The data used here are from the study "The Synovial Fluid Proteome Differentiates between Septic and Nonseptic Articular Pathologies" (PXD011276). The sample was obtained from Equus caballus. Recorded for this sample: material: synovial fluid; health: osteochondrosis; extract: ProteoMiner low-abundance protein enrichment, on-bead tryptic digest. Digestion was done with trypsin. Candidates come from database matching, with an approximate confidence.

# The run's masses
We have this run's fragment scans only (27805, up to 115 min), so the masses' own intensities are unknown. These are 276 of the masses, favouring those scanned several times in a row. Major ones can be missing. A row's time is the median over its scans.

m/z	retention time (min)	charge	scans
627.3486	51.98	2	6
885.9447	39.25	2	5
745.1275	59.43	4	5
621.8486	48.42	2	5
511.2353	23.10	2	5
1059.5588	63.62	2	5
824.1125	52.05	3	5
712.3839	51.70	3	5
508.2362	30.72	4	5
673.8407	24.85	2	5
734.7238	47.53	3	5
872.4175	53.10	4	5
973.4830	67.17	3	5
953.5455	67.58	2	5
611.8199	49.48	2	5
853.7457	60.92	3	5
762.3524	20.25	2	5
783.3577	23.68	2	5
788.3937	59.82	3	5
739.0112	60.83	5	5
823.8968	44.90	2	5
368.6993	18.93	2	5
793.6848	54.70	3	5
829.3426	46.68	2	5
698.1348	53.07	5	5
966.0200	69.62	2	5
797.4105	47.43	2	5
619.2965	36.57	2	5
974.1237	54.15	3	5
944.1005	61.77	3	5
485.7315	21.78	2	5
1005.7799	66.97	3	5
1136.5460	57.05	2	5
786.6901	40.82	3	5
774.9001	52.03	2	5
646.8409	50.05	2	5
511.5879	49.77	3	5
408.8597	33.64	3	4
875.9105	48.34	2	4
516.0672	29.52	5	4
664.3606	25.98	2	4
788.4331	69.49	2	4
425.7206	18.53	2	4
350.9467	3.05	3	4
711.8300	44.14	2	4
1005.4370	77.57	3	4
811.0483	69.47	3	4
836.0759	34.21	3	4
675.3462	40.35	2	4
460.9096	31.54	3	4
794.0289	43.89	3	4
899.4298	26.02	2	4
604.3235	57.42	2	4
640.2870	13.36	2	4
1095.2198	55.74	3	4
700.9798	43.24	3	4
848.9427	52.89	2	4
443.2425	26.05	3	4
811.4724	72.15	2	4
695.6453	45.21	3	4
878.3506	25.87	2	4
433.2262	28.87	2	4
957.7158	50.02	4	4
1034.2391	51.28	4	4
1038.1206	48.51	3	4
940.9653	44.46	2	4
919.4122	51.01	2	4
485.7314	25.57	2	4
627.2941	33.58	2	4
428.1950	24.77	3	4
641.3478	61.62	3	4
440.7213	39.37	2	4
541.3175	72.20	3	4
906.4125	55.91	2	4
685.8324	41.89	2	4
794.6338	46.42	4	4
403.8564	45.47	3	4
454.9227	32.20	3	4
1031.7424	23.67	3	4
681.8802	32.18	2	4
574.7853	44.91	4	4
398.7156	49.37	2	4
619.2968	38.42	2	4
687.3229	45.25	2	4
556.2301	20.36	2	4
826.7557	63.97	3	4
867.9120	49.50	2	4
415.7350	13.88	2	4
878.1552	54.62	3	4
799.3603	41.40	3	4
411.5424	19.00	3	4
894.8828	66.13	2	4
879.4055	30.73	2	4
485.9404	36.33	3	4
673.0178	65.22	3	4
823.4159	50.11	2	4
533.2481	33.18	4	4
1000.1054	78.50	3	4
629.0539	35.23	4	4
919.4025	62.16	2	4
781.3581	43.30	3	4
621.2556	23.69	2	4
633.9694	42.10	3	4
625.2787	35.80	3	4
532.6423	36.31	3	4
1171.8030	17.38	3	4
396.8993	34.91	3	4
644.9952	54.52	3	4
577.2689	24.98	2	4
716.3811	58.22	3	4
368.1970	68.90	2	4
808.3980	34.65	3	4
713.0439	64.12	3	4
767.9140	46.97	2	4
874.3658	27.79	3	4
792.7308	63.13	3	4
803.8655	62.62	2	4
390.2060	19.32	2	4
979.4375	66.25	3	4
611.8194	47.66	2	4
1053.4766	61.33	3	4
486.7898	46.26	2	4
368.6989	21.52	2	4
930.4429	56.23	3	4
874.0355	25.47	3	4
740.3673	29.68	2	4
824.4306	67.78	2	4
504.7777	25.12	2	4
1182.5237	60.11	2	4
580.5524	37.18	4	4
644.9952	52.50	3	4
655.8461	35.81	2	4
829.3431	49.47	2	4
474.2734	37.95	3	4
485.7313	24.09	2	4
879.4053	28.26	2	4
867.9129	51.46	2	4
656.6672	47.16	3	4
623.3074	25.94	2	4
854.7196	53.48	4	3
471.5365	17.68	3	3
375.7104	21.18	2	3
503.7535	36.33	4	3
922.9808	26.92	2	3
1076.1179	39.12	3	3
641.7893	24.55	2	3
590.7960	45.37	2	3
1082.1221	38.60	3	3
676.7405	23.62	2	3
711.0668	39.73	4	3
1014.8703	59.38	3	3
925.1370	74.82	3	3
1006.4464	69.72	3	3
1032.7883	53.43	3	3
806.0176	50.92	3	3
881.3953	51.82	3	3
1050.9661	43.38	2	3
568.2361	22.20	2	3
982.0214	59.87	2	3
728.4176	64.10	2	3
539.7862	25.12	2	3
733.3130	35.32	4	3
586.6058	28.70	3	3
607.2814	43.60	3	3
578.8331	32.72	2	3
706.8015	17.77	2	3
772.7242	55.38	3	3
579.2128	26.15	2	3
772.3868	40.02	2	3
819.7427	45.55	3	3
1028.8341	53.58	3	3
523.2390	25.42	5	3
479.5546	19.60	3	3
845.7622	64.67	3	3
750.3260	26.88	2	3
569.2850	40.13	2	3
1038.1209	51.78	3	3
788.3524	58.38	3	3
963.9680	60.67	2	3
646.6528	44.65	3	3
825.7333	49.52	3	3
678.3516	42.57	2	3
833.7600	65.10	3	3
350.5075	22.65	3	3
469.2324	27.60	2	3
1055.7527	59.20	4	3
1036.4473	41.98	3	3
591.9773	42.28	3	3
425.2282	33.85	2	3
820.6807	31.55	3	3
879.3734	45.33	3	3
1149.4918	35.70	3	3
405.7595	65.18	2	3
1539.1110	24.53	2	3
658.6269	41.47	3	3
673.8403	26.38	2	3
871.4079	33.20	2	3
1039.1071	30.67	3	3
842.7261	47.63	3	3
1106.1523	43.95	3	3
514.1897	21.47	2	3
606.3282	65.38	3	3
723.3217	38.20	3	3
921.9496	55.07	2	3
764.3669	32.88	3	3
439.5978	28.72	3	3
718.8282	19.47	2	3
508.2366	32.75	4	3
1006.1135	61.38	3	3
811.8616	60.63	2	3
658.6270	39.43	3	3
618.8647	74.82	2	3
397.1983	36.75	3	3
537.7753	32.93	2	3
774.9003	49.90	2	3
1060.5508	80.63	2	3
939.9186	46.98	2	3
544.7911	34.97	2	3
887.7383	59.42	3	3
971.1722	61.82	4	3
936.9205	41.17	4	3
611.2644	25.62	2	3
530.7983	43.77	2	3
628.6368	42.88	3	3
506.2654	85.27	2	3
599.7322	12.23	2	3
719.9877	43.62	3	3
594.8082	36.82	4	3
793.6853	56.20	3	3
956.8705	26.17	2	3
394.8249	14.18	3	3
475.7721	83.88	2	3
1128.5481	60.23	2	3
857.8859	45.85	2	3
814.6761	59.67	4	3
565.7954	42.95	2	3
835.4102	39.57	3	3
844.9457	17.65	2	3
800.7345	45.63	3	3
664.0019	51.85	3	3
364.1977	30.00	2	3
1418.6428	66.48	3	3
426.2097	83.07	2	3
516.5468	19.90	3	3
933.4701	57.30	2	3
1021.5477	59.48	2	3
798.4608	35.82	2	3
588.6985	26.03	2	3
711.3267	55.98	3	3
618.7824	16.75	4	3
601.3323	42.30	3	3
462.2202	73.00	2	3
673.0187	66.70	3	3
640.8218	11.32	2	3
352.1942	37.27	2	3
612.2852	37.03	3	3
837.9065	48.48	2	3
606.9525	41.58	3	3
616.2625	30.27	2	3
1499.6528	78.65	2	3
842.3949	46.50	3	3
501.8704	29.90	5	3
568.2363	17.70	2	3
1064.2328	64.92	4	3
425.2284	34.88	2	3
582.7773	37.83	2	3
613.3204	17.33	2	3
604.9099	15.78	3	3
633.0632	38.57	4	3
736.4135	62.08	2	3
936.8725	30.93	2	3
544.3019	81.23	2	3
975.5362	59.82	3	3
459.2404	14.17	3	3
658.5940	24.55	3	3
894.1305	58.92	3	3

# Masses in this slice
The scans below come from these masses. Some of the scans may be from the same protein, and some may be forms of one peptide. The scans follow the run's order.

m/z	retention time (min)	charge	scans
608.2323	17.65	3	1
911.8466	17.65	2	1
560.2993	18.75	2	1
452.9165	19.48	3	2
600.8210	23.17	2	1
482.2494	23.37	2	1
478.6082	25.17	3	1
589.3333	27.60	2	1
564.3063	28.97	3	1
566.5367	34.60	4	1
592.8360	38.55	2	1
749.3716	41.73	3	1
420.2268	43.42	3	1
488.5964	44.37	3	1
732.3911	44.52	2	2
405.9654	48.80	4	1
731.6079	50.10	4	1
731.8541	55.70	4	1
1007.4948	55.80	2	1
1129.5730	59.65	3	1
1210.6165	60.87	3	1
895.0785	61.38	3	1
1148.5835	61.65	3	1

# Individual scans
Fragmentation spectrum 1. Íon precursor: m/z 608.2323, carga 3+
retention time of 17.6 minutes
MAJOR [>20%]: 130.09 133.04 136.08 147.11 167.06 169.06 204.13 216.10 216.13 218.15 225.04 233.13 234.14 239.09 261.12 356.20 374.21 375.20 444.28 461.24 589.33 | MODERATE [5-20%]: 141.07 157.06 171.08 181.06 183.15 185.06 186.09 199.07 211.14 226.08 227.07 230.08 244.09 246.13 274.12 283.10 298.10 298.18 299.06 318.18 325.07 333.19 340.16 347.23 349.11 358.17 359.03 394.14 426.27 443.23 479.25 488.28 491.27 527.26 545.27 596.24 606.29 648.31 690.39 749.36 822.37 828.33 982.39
Assignment: NEDNAC[Carbamidomethyl]HC[Carbamidomethyl]SEDC[Carbamidomethyl]LAK (0.99)
Interpreted peaks:
y1	147.11
y2	218.15
y4	491.27
y5	606.29
y7	822.37
y8	982.39
b2	244.09
y1-NH3	130.09
b2-H2O	226.08
b2-NH3	227.07
a2	216.10
imm. C(cam)	133.04

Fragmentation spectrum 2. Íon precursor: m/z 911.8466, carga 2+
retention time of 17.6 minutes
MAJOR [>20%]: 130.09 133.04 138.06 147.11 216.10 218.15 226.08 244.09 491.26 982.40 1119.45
The same neutral mass as scan 1, in a different charge state and at about the same time. The peaks in common include that scan's b2, y1, y2, y4 and y8.
Assignment: NEDNAC[Carbamidomethyl]HC[Carbamidomethyl]SEDC[Carbamidomethyl]LAK (0.90)
Interpreted peaks:
y1	147.11
y2	218.15
y4	491.26
y8	982.40
y9	1119.45
b2	244.09
y1-NH3	130.09
b2-H2O	226.08
a2	216.10
imm. C(cam)	133.04

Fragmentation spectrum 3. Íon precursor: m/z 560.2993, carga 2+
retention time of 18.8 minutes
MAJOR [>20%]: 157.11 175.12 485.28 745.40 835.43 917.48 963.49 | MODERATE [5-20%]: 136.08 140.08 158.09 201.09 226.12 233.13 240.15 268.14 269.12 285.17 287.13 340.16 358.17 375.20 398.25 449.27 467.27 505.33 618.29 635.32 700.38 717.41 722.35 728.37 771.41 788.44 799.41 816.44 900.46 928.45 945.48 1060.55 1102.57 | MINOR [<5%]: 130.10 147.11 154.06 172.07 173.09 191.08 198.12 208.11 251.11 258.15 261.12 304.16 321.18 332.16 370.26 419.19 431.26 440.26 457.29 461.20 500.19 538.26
Assignment: RQLSPYAER (0.99)
Interpreted peaks:
y1	175.12
y2	304.16
y3	375.20
y4	538.26
y5	635.32
y6	722.35
y7	835.43
y8	963.49
b2	285.17
b3	398.25
b4	485.28
b6	745.40
b7	816.44
b8	945.48
y1-H2O	157.11
y1-NH3	158.09
y2-NH3	287.13
y3-NH3	358.17
y4-NH3++	261.12
y5-NH3	618.29
b2-NH3	268.14
b4-H2O	467.27
b6-NH3	728.37
b7-NH3	799.41
b8-NH3	928.45
a3	370.26
a4	457.29
a6	717.41
a7	788.44
a8	917.48
internal-AE-CO	173.09
internal-AE	201.09
internal-PYA	332.16
internal-SPYA	419.19
internal-PYAE	461.20
imm. Y	136.08

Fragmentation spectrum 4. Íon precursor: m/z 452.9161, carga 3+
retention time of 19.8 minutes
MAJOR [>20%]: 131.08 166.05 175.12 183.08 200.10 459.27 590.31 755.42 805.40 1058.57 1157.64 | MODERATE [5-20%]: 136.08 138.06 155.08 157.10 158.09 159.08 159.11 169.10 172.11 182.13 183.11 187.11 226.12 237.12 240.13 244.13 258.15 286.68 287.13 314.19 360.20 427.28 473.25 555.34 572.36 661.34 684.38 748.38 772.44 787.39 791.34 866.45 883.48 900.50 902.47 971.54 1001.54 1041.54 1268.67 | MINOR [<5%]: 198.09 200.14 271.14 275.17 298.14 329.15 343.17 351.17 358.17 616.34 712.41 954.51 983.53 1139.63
Assignment: AQVSAQAEQLRR (0.99)
Interpreted peaks:
y1	175.12
y4	572.36
y4++	286.68
y6	772.44
y7	900.50
y8	971.54
y9	1058.57
y10	1157.64
b2	200.10
y1-NH3	158.09
y2-NH3	314.19
y3-NH3	427.28
y4-NH3	555.34
y5-NH3	684.38
y6-NH3	755.42
y7-NH3	883.48
y8-NH3	954.51
y9-NH3	1041.54
y10-H2O	1139.63
y11-NH3	1268.67
b2-NH3	183.08
a2	172.11
internal-SA-CO	131.08
internal-SA	159.08
internal-VS-CO	159.11
internal-VS-H2O	169.10
internal-VS	187.11
internal-VSA-H2O	240.13
internal-VSA	258.15
internal-AQA	271.14
internal-SAQ	287.13
internal-QAE	329.15
internal-SAQA	358.17

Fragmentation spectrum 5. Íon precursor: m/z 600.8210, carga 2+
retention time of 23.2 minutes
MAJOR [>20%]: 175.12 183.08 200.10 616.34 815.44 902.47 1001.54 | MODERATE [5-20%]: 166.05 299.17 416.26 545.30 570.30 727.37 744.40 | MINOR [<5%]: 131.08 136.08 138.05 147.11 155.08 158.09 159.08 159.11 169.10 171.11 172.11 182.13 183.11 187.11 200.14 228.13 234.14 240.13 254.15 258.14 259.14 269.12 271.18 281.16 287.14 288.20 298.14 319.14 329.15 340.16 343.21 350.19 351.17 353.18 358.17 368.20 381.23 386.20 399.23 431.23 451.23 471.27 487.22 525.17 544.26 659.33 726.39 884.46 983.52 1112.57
Relative to scan 4, the neutral mass is about 156.10 Da lighter. The peaks in common include that scan's b2 and y1. Moved by the same mass: that scan's y4 to 416.26 (y3 here), y6 to 616.34 (y5 here), y7 to 744.40 (y6 here), y8 to 815.44 (y7 here), y9 to 902.47 (y8 here).
Assignment: AQVSAQAEQLR (0.99)
Interpreted peaks:
y1	175.12
y2	288.20
y3	416.26
y4	545.30
y5	616.34
y6	744.40
y7	815.44
y8	902.47
y9	1001.54
b2	200.10
b3	299.17
b4	386.20
y1-NH3	158.09
y3-NH3	399.23
y6-H2O	726.39
y6-NH3	727.37
y8-H2O	884.46
y9-H2O	983.52
y10-NH3	1112.57
b2-NH3	183.08
b3-H2O	281.16
b4-H2O	368.20
a2	172.11
a3	271.18
internal-SA-CO	131.08
internal-SA	159.08
internal-VS-CO	159.11
internal-VS-H2O	169.10
internal-VS	187.11
internal-QV-CO	200.14
internal-QV	228.13
internal-VSA-H2O	240.13
internal-VSA	258.14
internal-SAQ-H2O	269.12
internal-SAQ	287.14
internal-QAE	329.15
internal-SAQA	358.17

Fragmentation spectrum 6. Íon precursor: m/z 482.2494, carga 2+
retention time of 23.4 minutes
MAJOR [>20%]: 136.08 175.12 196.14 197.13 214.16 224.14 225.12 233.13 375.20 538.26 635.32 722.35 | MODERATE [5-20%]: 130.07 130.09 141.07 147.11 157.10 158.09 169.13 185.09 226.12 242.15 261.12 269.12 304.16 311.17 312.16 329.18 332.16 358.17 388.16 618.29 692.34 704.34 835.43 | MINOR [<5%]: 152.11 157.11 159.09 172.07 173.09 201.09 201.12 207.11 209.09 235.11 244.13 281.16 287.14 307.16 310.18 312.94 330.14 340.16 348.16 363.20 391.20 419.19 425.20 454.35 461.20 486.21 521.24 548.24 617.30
Against scan 3, this peptide measures about 156.10 Da lighter. Recurring here: scan 3's y1, y2, y3, y4, y5, y6 and y7. Shifted by that mass: scan 3's b3 to 242.15 (b2 here), b4 to 329.18 (b3 here).
Assignment: QLSPYAER (0.99)
Interpreted peaks:
y1	175.12
y2	304.16
y3	375.20
y4	538.26
y5	635.32
y6	722.35
y7	835.43
b2	242.15
b3	329.18
y1-H2O	157.11
y1-NH3	158.09
y2-NH3	287.14
y3-NH3	358.17
y4-NH3	521.24
y4-NH3++	261.12
y5-H2O	617.30
y5-NH3	618.29
y6-H2O	704.34
b2-H2O	224.14
b2-NH3	225.12
b3-H2O	311.17
b3-NH3	312.16
a2	214.16
internal-SP-CO	157.10
internal-AE-CO	173.09
internal-SP	185.09
internal-AE	201.09
internal-LS	201.12
internal-YA-CO	207.11
internal-YA	235.11
internal-SPY-H2O	330.14
internal-PYA	332.16
internal-SPY	348.16
internal-SPYA	419.19
internal-PYAE	461.20
imm. Y	136.08

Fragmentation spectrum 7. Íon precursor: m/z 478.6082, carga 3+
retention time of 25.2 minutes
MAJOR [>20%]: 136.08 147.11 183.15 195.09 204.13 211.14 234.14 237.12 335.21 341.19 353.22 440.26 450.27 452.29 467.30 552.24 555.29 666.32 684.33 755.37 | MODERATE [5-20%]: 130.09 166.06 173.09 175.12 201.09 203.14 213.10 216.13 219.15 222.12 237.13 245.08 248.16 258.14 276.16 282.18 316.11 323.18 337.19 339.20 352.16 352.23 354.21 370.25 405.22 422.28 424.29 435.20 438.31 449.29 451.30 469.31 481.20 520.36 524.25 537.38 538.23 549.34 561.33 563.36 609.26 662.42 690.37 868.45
Assignment: QKLVPLAEDVHGK (0.99)
Interpreted peaks:
y1	147.11
y2	204.13
y3	341.19
y4	440.26
y5	555.29
y6	684.33
y7	755.37
y8	868.45
b3	370.25
b4	469.31
y1-NH3	130.09
y3-H2O	323.18
y6-H2O	666.32
b3-H2O	352.23
b3-NH3	353.22
b4-H2O	451.30
b4-NH3	452.29
b5-NH3	549.34
b6-NH3	662.42
internal-AE-CO	173.09
internal-PL-CO	183.15
internal-HG	195.09
internal-AE	201.09
internal-PL	211.14
internal-VH	237.13
internal-ED	245.08
internal-PLA	282.18
internal-AED	316.11
internal-DVH	352.16
internal-KLVP	438.31
internal-EDVH	481.20

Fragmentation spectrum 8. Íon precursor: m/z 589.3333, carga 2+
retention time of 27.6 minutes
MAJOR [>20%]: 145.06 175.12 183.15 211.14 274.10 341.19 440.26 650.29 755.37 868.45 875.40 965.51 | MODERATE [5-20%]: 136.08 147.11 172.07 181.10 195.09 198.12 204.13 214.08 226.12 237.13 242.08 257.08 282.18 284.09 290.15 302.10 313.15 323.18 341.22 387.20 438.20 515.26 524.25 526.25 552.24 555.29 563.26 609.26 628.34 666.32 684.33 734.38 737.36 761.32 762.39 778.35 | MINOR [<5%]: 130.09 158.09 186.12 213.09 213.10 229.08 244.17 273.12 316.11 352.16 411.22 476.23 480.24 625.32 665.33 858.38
Compared with scan 7, the neutral mass is about 256.15 Da lighter. Shared peaks include that scan's y1, y2, y3, y4, y5, y6, y7 and y8.
Assignment: LVPLAEDVHGK (0.99)
Interpreted peaks:
y1	147.11
y2	204.13
y3	341.19
y4	440.26
y5	555.29
y6	684.33
y7	755.37
y8	868.45
y9	965.51
y1-NH3	130.09
y2-H2O	186.12
y3-H2O	323.18
y6-H2O	666.32
y7-H2O	737.36
internal-PLA	282.18
internal-AED	316.11
internal-DVH	352.16
internal-PLAE	411.22
internal-PLAED	526.25
internal-PLAEDV	625.32

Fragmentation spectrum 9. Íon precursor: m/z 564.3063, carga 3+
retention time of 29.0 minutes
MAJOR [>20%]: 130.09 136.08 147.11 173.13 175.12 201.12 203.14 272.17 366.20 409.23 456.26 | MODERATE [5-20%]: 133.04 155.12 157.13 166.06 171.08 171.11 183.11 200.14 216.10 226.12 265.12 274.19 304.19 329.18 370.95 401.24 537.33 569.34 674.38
Assignment: SLQVALEEFHKHPR (0.99)
Interpreted peaks:
y1	175.12
y2	272.17
y3	409.23
y4	537.33
y5	674.38
b2	201.12
b3	329.18
b2-H2O	183.11
a2	173.13
internal-VA	171.11

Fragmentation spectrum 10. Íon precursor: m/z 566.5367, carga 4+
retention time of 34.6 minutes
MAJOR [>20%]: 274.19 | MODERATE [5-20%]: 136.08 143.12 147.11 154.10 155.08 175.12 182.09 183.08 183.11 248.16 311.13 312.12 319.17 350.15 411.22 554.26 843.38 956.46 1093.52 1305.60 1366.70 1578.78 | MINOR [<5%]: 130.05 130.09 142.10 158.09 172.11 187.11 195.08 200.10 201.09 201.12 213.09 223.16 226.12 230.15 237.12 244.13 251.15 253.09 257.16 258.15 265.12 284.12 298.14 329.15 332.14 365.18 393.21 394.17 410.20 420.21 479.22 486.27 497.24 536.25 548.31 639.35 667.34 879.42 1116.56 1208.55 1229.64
Assignment: QAEVSGIPDHLTNC[Carbamidomethyl]VRPDVR (0.90)
Interpreted peaks:
y1	175.12
y2	274.19
y4	486.27
y9	1116.56
y10	1229.64
y11	1366.70
y13	1578.78
b2	200.10
b3	329.15
y1-NH3	158.09
y2-NH3	257.16
b2-H2O	182.09
b2-NH3	183.08
b3-H2O	311.13
b3-NH3	312.12
b4-H2O	410.20
b5-H2O	497.24
b6-H2O	554.26
b7-H2O	667.34
b9-H2O	879.42
a2	172.11
internal-VS	187.11
internal-AE	201.09
internal-PD	213.09
internal-HL-CO	223.16
internal-VSG-H2O	226.12
internal-VSG	244.13
internal-HL	251.15
internal-DH	253.09
internal-SGI	258.15
internal-PDH	350.15

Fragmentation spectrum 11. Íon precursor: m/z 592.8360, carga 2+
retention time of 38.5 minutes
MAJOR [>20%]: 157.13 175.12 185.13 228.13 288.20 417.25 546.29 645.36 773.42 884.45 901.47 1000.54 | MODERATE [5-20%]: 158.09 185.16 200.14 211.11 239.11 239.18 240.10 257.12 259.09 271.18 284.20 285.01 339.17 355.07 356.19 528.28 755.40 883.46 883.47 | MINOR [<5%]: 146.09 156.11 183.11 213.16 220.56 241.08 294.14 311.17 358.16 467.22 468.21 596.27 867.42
Assignment: ALVQQVEELR (0.99)
Interpreted peaks:
y1	175.12
y2	288.20
y3	417.25
y4	546.29
y5	645.36
y6	773.42
y7	901.47
y8	1000.54
b2	185.13
b3	284.20
y1-NH3	158.09
y2-NH3	271.18
y4-H2O	528.28
y6-H2O	755.40
y7-H2O	883.46
y7-NH3	884.45
a2	157.13
internal-LV-CO	185.16
internal-VQ-CO	200.14
internal-LV	213.16
internal-VQ	228.13
internal-EE-H2O	241.08
internal-QQ	257.12
internal-EE	259.09
internal-VQQ	356.19
internal-VEE	358.16

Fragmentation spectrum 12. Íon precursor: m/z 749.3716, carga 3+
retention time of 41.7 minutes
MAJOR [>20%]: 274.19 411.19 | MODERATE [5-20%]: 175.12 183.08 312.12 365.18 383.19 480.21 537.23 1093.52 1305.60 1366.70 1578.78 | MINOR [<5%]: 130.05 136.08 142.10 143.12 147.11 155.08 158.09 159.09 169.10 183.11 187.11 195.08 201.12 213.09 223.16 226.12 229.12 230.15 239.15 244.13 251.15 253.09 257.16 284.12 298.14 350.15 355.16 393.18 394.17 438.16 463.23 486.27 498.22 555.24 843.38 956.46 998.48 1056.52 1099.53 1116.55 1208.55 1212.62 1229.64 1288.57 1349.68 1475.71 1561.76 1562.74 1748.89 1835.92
Relative to scan 10, this peptide measures about 17.02 Da lighter. Recurring here: scan 10's y1, y2, y4, y9, y10, y11 and y13. Shifted by that mass: scan 10's b2 to 183.08, b3 to 312.12.
Assignment: [Gln->pyro-Glu]-QAEVSGIPDHLTNC[Carbamidomethyl]VRPDVR (0.99)
Interpreted peaks:
y1	175.12
y2	274.19
y4	486.27
y9	1116.55
y10	1229.64
y11	1366.70
y13	1578.78
y15	1748.89
y16	1835.92
b2	183.08
b3	312.12
b4	411.19
b5	498.22
b6	555.24
y1-NH3	158.09
y2-NH3	257.16
y8-NH3	998.48
y9-NH3	1099.53
y10-NH3	1212.62
y11-NH3	1349.68
y13-NH3	1561.76
b4-H2O	393.18
b5-H2O	480.21
b6-H2O	537.23
a2	155.08
a3	284.12
a4	383.19
internal-VS-H2O	169.10
internal-VS	187.11
internal-EV-CO	201.12
internal-PD	213.09
internal-HL-CO	223.16
internal-VSG-H2O	226.12
internal-EV	229.12
internal-VSG	244.13
internal-HL	251.15
internal-DH	253.09
internal-PDH	350.15
internal-IPDH	463.23

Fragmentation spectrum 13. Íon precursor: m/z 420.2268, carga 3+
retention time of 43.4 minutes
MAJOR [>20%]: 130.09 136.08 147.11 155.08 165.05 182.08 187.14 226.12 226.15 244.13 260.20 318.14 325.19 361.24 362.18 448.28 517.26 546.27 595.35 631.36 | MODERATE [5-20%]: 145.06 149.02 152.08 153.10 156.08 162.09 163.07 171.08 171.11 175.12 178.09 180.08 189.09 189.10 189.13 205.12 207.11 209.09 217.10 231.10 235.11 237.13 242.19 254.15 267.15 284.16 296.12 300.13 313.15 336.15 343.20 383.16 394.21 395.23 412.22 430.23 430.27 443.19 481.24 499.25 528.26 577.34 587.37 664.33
Assignment: DKVSSFFSTLK (0.99)
Interpreted peaks:
y1	147.11
y2	260.20
y3	361.24
y4	448.28
y5	595.35
b2	244.13
b3	343.20
b4	430.23
b5	517.26
b6	664.33
y1-NH3	130.09
y2-H2O	242.19
y4-H2O	430.27
y5-H2O	577.34
b2-H2O	226.12
b3-H2O	325.19
b4-H2O	412.22
b5-H2O	499.25
internal-ST-H2O	171.08
internal-ST	189.09
internal-SF-CO	207.11
internal-SF-H2O	217.10
internal-SF	235.11
internal-FST-H2O	318.14
internal-FST	336.15

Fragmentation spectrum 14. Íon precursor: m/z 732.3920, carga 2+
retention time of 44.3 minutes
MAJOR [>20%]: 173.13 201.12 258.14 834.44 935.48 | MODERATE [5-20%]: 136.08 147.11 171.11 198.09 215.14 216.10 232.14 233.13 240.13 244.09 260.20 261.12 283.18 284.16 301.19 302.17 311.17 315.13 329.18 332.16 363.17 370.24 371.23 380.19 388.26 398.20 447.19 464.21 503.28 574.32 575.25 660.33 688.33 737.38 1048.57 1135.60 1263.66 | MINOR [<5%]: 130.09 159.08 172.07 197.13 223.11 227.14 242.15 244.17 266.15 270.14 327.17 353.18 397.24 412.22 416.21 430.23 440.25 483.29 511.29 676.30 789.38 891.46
Assignment: SLGASLTPYADQLK (0.99)
Interpreted peaks:
y1	147.11
y2	260.20
y3	388.26
y4	503.28
y5	574.32
y6	737.38
y7	834.44
y8	935.48
y9	1048.57
y10	1135.60
y12	1263.66
b2	201.12
b3	258.14
b4	329.18
b5	416.21
y1-NH3	130.09
y3-H2O	370.24
y3-NH3	371.23
b3-H2O	240.13
b4-H2O	311.17
b5-H2O	398.20
b6-H2O	511.29
a2	173.13
a4	301.19
internal-AS	159.08
internal-LG	171.11
internal-LT-H2O	197.13
internal-GAS-H2O	198.09
internal-LT	215.14
internal-GAS	216.10
internal-PY-CO	233.13
internal-QL	242.15
internal-DQ	244.09
internal-PY	261.12
internal-SLT-H2O	284.16
internal-SLT	302.17
internal-ADQ	315.13
internal-PYA	332.16
internal-PYAD	447.19
internal-PYADQ	575.25
internal-PYADQL	688.33
imm. Y	136.08

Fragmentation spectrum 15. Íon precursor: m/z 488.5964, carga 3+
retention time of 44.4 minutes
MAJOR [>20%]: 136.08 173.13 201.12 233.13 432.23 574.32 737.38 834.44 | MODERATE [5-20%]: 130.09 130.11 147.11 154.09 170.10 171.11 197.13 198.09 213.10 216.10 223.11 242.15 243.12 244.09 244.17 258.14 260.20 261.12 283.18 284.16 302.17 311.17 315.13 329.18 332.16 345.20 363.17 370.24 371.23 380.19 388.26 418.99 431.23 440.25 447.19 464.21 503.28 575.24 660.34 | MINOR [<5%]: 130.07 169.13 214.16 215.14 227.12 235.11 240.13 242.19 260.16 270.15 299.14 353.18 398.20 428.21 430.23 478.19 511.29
Same neutral mass as scan 14, in a different charge state and at about the same time. The peaks in common include that scan's b4, y1, y2, y3, y4, y5, y6 and y7.
Assignment: SLGASLTPYADQLK (0.99)
Interpreted peaks:
y1	147.11
y2	260.20
y3	388.26
y4	503.28
y5	574.32
y6	737.38
y7	834.44
b2	201.12
b3	258.14
b4	329.18
y1-NH3	130.09
y2-H2O	242.19
y3-H2O	370.24
y3-NH3	371.23
b3-H2O	240.13
b4-H2O	311.17
b5-H2O	398.20
b6-H2O	511.29
a2	173.13
internal-LG	171.11
internal-LT-H2O	197.13
internal-GAS-H2O	198.09
internal-QL-CO	214.16
internal-LT	215.14
internal-GAS	216.10
internal-PY-CO	233.13
internal-YA	235.11
internal-QL	242.15
internal-DQ	244.09
internal-PY	261.12
internal-SLT-H2O	284.16
internal-SLT	302.17
internal-ADQ	315.13
internal-PYA	332.16
internal-ADQL	428.21
internal-PYAD	447.19
internal-YADQ	478.19
internal-PYADQ	575.24
imm. Y	136.08

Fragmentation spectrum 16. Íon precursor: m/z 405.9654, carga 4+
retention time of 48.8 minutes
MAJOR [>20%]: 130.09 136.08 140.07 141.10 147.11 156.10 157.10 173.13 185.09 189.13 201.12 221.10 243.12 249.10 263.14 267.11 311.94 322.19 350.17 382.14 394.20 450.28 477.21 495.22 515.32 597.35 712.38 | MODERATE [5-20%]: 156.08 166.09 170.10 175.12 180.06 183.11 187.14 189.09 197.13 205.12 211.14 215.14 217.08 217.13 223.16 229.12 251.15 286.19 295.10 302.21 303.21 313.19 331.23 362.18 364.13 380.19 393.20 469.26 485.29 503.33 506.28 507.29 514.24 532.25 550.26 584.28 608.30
Assignment: DIEHLTSLDFFRK (0.99)
Interpreted peaks:
y1	147.11
y2	303.21
y3	450.28
y4	597.35
y5	712.38
b2	229.12
b4	495.22
b5	608.30
y1-NH3	130.09
y2-NH3	286.19
y3-NH3++	217.13
b4-H2O	477.21
a2	201.12
internal-IEH-H2O	362.18
internal-IEH	380.19

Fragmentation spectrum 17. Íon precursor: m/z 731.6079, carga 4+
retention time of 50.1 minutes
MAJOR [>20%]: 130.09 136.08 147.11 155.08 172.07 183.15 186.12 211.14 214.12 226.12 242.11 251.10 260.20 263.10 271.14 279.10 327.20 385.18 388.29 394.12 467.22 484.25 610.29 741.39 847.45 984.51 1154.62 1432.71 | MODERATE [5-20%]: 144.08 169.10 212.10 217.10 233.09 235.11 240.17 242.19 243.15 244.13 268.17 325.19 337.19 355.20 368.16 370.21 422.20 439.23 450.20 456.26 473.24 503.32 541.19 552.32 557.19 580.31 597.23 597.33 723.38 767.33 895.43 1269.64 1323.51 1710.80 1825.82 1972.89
Assignment: NGVNVISGPIFDYDYDGLHDTQDKIK (0.99)
Interpreted peaks:
y1	147.11
y2	260.20
y3	388.29
y4	503.32
y7	847.45
y8	984.51
y10	1154.62
y11	1269.64
y12	1432.71
y14	1710.80
y15	1825.82
y16	1972.89
b2	172.07
b3	271.14
b4	385.18
b5	484.25
b6	597.33
b8	741.39
y1-NH3	130.09
y2-H2O	242.19
b4-NH3	368.16
b5-NH3	467.22
b6-NH3	580.31
b8-H2O	723.38
a2	144.08
a3	243.15
a5	456.26
internal-GP	155.08
internal-PI-CO	183.15
internal-VN-CO	186.12
internal-PI	211.14
internal-VN	214.12
internal-FD-CO	235.11
internal-SGP	242.11
internal-DK	244.13
internal-DY-CO	251.10
internal-FD	263.10
internal-GPI	268.17
internal-DY	279.10
internal-NVI	327.20
internal-ISGP	355.20
internal-GVNV	370.21
internal-DYD	394.12
internal-PIFD	473.24
internal-FDYD	541.19
internal-DYDY	557.19
imm. Y	136.08

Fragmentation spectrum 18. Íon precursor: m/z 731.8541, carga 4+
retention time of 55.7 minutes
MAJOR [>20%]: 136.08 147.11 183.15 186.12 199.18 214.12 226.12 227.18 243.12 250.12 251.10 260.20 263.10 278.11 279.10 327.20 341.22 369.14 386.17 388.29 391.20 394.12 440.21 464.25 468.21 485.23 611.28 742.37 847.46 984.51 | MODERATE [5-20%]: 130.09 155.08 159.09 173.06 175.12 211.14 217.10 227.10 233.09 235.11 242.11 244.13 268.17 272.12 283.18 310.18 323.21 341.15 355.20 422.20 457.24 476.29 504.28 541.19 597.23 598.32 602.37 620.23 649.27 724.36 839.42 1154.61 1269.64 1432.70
Relative to scan 17, the neutral mass is about 0.98 Da heavier. The peaks in common include that scan's y1, y2, y3, y7, y8, y10, y11 and y12. Shifted by that mass: that scan's b2 to 173.06, b3 to 272.12, b4 to 386.17, b5 to 485.23, b6 to 598.32.
Assignment: N[Deamidated]GVNVISGPIFDYDYDGLHDTQDKIK (0.95)
Interpreted peaks:
y1	147.11
y2	260.20
y3	388.29
y7	847.46
y8	984.51
y10	1154.61
y11	1269.64
y12	1432.70
b2	173.06
b3	272.12
b4	386.17
b5	485.23
b6	598.32
b8	742.37
b9	839.42
y1-NH3	130.09
b4-NH3	369.14
b5-NH3	468.21
b8-H2O	724.36
a3	244.13
a5	457.24
internal-SGP	242.11
internal-GPI	268.17
internal-NVI	327.20
internal-ISGP	355.20
internal-DYD	394.12
internal-FDYD	541.19
imm. Y	136.08

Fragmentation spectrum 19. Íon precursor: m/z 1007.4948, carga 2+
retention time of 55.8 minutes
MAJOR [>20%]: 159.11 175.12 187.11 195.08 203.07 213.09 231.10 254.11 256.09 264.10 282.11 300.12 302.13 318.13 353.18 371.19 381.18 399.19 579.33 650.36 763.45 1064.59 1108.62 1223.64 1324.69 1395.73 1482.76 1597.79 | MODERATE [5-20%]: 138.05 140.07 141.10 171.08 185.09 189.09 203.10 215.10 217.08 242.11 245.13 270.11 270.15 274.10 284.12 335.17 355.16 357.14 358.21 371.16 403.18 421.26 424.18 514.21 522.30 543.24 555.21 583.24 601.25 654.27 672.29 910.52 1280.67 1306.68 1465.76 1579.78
Assignment: ETSVDSATDTPFLAGTFVR (0.99)
Interpreted peaks:
y1	175.12
y3	421.26
y4	522.30
y5	579.33
y6	650.36
y7	763.45
y8	910.52
y10	1108.62
y11	1223.64
y12	1324.69
y13	1395.73
y14	1482.76
y15	1597.79
b2	231.10
b3	318.13
y12-H2O	1306.68
y15-H2O	1579.78
b2-H2O	213.09
b3-H2O	300.12
b4-H2O	399.19
b5-H2O	514.21
b6-H2O	601.25
b7-H2O	672.29
a2	203.10
internal-SV-CO	159.11
internal-TS-H2O	171.08
internal-SV	187.11
internal-TS	189.09
internal-DS	203.07
internal-VD	215.10
internal-TD	217.08
internal-PF	245.13
internal-DSA-H2O	256.09
internal-DSA	274.10
internal-SVD-H2O	284.12
internal-SVD	302.13
internal-PFL	358.21
internal-TSVD	403.18

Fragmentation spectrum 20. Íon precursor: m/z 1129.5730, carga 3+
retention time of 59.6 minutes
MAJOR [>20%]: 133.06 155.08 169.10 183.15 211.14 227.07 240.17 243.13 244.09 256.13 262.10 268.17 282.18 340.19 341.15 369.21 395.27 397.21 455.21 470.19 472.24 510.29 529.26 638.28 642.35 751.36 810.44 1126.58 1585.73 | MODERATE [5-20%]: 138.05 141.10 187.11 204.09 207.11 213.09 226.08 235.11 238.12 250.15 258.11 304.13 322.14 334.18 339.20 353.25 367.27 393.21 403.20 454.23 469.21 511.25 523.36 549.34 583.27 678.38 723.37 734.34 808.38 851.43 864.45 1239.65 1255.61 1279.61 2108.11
Assignment: VSSFFSTLKEESQDKPLALPDQEPALGPLEN (0.90)
Interpreted peaks:
y1	133.06
y2	262.10
y4	472.24
y5	529.26
y6	642.35
y8	810.44
y12	1279.61
b2	187.11
b10	1126.58
b11	1255.61
b14	1585.73
b19	2108.11
y2-H2O	244.09
y4-H2O	454.23
y4-NH3	455.21
y5-H2O	511.25
b2-H2O	169.10
b3-H2O	256.13
b4-H2O	403.20
b8-H2O	851.43
internal-LGP	268.17
internal-PLA	282.18
internal-SSF-H2O	304.13
internal-SSF	322.14
internal-PALG	339.20
internal-PLE	340.19
internal-PDQ	341.15
internal-PLAL	395.27
internal-ALPD	397.21
internal-SSFF	469.21
internal-PDQE	470.19
internal-PALGPL	549.34
internal-PDQEPA	638.28

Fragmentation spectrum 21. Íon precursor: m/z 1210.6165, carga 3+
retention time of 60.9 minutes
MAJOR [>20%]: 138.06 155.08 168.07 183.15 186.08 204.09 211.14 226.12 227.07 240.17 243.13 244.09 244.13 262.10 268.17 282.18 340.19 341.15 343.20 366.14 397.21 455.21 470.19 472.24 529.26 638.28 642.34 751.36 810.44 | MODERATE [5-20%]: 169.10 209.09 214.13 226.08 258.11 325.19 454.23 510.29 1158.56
Against scan 20, the neutral mass is about 243.13 Da heavier. Shared peaks include scan 20's y2, y4, y5, y6 and y8.
Assignment: DKVSSFFSTLKEESQDKPLALPDQEPALGPLEN (0.60)
Interpreted peaks:
y2	262.10
y4	472.24
y5	529.26
y6	642.34
y8	810.44
b2	244.13
b3	343.20
y2-H2O	244.09
y4-H2O	454.23
y4-NH3	455.21
b2-H2O	226.12
b3-H2O	325.19
internal-LGP	268.17
internal-PLA	282.18
internal-PLE	340.19
internal-PDQ	341.15
internal-ALPD	397.21
internal-PDQE	470.19
internal-PDQEPA	638.28

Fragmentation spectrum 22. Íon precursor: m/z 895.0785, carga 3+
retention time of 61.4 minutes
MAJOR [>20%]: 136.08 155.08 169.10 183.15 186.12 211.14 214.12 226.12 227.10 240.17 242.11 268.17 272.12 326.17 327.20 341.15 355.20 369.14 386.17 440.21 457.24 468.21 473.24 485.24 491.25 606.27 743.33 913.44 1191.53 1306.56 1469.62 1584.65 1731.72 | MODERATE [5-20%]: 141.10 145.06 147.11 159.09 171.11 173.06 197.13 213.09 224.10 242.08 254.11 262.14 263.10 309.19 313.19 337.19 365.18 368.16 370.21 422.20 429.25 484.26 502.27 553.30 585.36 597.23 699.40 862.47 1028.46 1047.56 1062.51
Relative to scan 18, this peptide measures about 241.17 Da lighter. The peaks in common include that scan's b2, b3, b4, b5 and y1. Shifted by that mass: that scan's y7 to 606.27 (y5 here), y8 to 743.33 (y6 here), y10 to 913.44 (y8 here), y11 to 1028.46 (y9 here), y12 to 1191.53 (y10 here).
Assignment: N[Deamidated]GVNVISGPIFDYDYDGLHDTQDK (0.95)
Interpreted peaks:
y1	147.11
y2	262.14
y4	491.25
y5	606.27
y6	743.33
y8	913.44
y9	1028.46
y10	1191.53
y11	1306.56
y12	1469.62
y13	1584.65
y14	1731.72
b2	173.06
b3	272.12
b4	386.17
b5	485.24
y4-H2O	473.24
b3-H2O	254.11
b4-H2O	368.16
b4-NH3	369.14
b5-NH3	468.21
a2	145.06
a5	457.24
internal-GP	155.08
internal-GL	171.11
internal-PI-CO	183.15
internal-VN-CO	186.12
internal-PI	211.14
internal-VN	214.12
internal-SGP-H2O	224.10
internal-SGP	242.11
internal-FD	263.10
internal-GPI	268.17
internal-VNV	313.19
internal-NVI	327.20
internal-ISGP	355.20
internal-GVNV	370.21
imm. Y	136.08

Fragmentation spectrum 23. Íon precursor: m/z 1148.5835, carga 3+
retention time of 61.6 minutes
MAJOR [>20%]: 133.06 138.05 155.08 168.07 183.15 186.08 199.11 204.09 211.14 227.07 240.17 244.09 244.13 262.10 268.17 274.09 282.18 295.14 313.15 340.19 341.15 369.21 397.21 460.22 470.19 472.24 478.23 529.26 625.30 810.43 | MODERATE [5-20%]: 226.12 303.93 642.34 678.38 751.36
Assignment: [Carbamidomethyl]-VSSFFSTLKEESQDKPLALPDQEPALGPLEN (0.40)
Interpreted peaks:
y1	133.06
y2	262.10
y4	472.24
y5	529.26
y6	642.34
y8	810.43
b2	244.13
b4	478.23
b5	625.30
y2-H2O	244.09
b2-H2O	226.12
b3-H2O	313.15
b4-H2O	460.22
internal-LGP	268.17
internal-PLA	282.18
internal-PLE	340.19
internal-PDQ	341.15
internal-ALPD	397.21
internal-PDQE	470.19

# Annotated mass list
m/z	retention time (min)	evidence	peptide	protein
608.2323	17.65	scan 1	NEDNAC[Carbamidomethyl]HC[Carbamidomethyl]SEDC[Carbamidomethyl]LAK	ENPP2
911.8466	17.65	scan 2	NEDNAC[Carbamidomethyl]HC[Carbamidomethyl]SEDC[Carbamidomethyl]LAK	ENPP2
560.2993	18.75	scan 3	RQLSPYAER	APOA4
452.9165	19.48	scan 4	AQVSAQAEQLRR	APOA4
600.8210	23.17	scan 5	AQVSAQAEQLR	APOA4
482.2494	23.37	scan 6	QLSPYAER	APOA4
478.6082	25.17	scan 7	QKLVPLAEDVHGK	APOA4
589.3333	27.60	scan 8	LVPLAEDVHGK	APOA4
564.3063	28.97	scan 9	SLQVALEEFHKHPR	Retinoic acid receptor responder protein 2 (A0A9L0TU46)
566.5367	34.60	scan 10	QAEVSGIPDHLTNC[Carbamidomethyl]VRPDVR	ENPP2
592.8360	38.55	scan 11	ALVQQVEELR	APOA4
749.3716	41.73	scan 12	[Gln->pyro-Glu]-QAEVSGIPDHLTNC[Carbamidomethyl]VRPDVR	ENPP2
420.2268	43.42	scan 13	DKVSSFFSTLK	APOA4
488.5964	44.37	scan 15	SLGASLTPYADQLK	APOA4
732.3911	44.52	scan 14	SLGASLTPYADQLK	APOA4
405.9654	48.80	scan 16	DIEHLTSLDFFRK	ENPP2
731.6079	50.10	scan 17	NGVNVISGPIFDYDYDGLHDTQDKIK	ENPP2
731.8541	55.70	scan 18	N[Deamidated]GVNVISGPIFDYDYDGLHDTQDKIK	ENPP2
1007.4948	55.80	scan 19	ETSVDSATDTPFLAGTFVR	Retinoic acid receptor responder protein 2 (A0A9L0TU46)
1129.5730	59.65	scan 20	VSSFFSTLKEESQDKPLALPDQEPALGPLEN	APOA4
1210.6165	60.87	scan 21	DKVSSFFSTLKEESQDKPLALPDQEPALGPLEN (uncertain)	APOA4, if the peptide is right
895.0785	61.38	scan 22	N[Deamidated]GVNVISGPIFDYDYDGLHDTQDK	ENPP2
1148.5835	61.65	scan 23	[Carbamidomethyl]-VSSFFSTLKEESQDKPLALPDQEPALGPLEN (only a guess)	APOA4, if the peptide is right

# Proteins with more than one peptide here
- Scans 1, 2, 10, 12, 16, 17, 18 and 22: 5 peptides of Autotaxin (ENPP2, A0A3Q2H8V4). These scans cover residues 120-134, 671-690, 761-786 and 861-873 of its 895 residues.
- Scans 3, 4, 5, 6, 7, 8, 11, 13, 14, 15 and 20: 10 peptides of Apolipoprotein A-IV (APOA4, A0A5F5PEE6). These scans cover residues 144-163, 174-187, 265-277, 317-326 and 349-381 of its 381 residues. Scans 21 and 23 may belong here too.
- Scans 9 and 19: 2 peptides of Retinoic acid receptor responder protein 2 (A0A9L0TU46). These scans cover residues 29-42 and 49-67 of its 194 residues.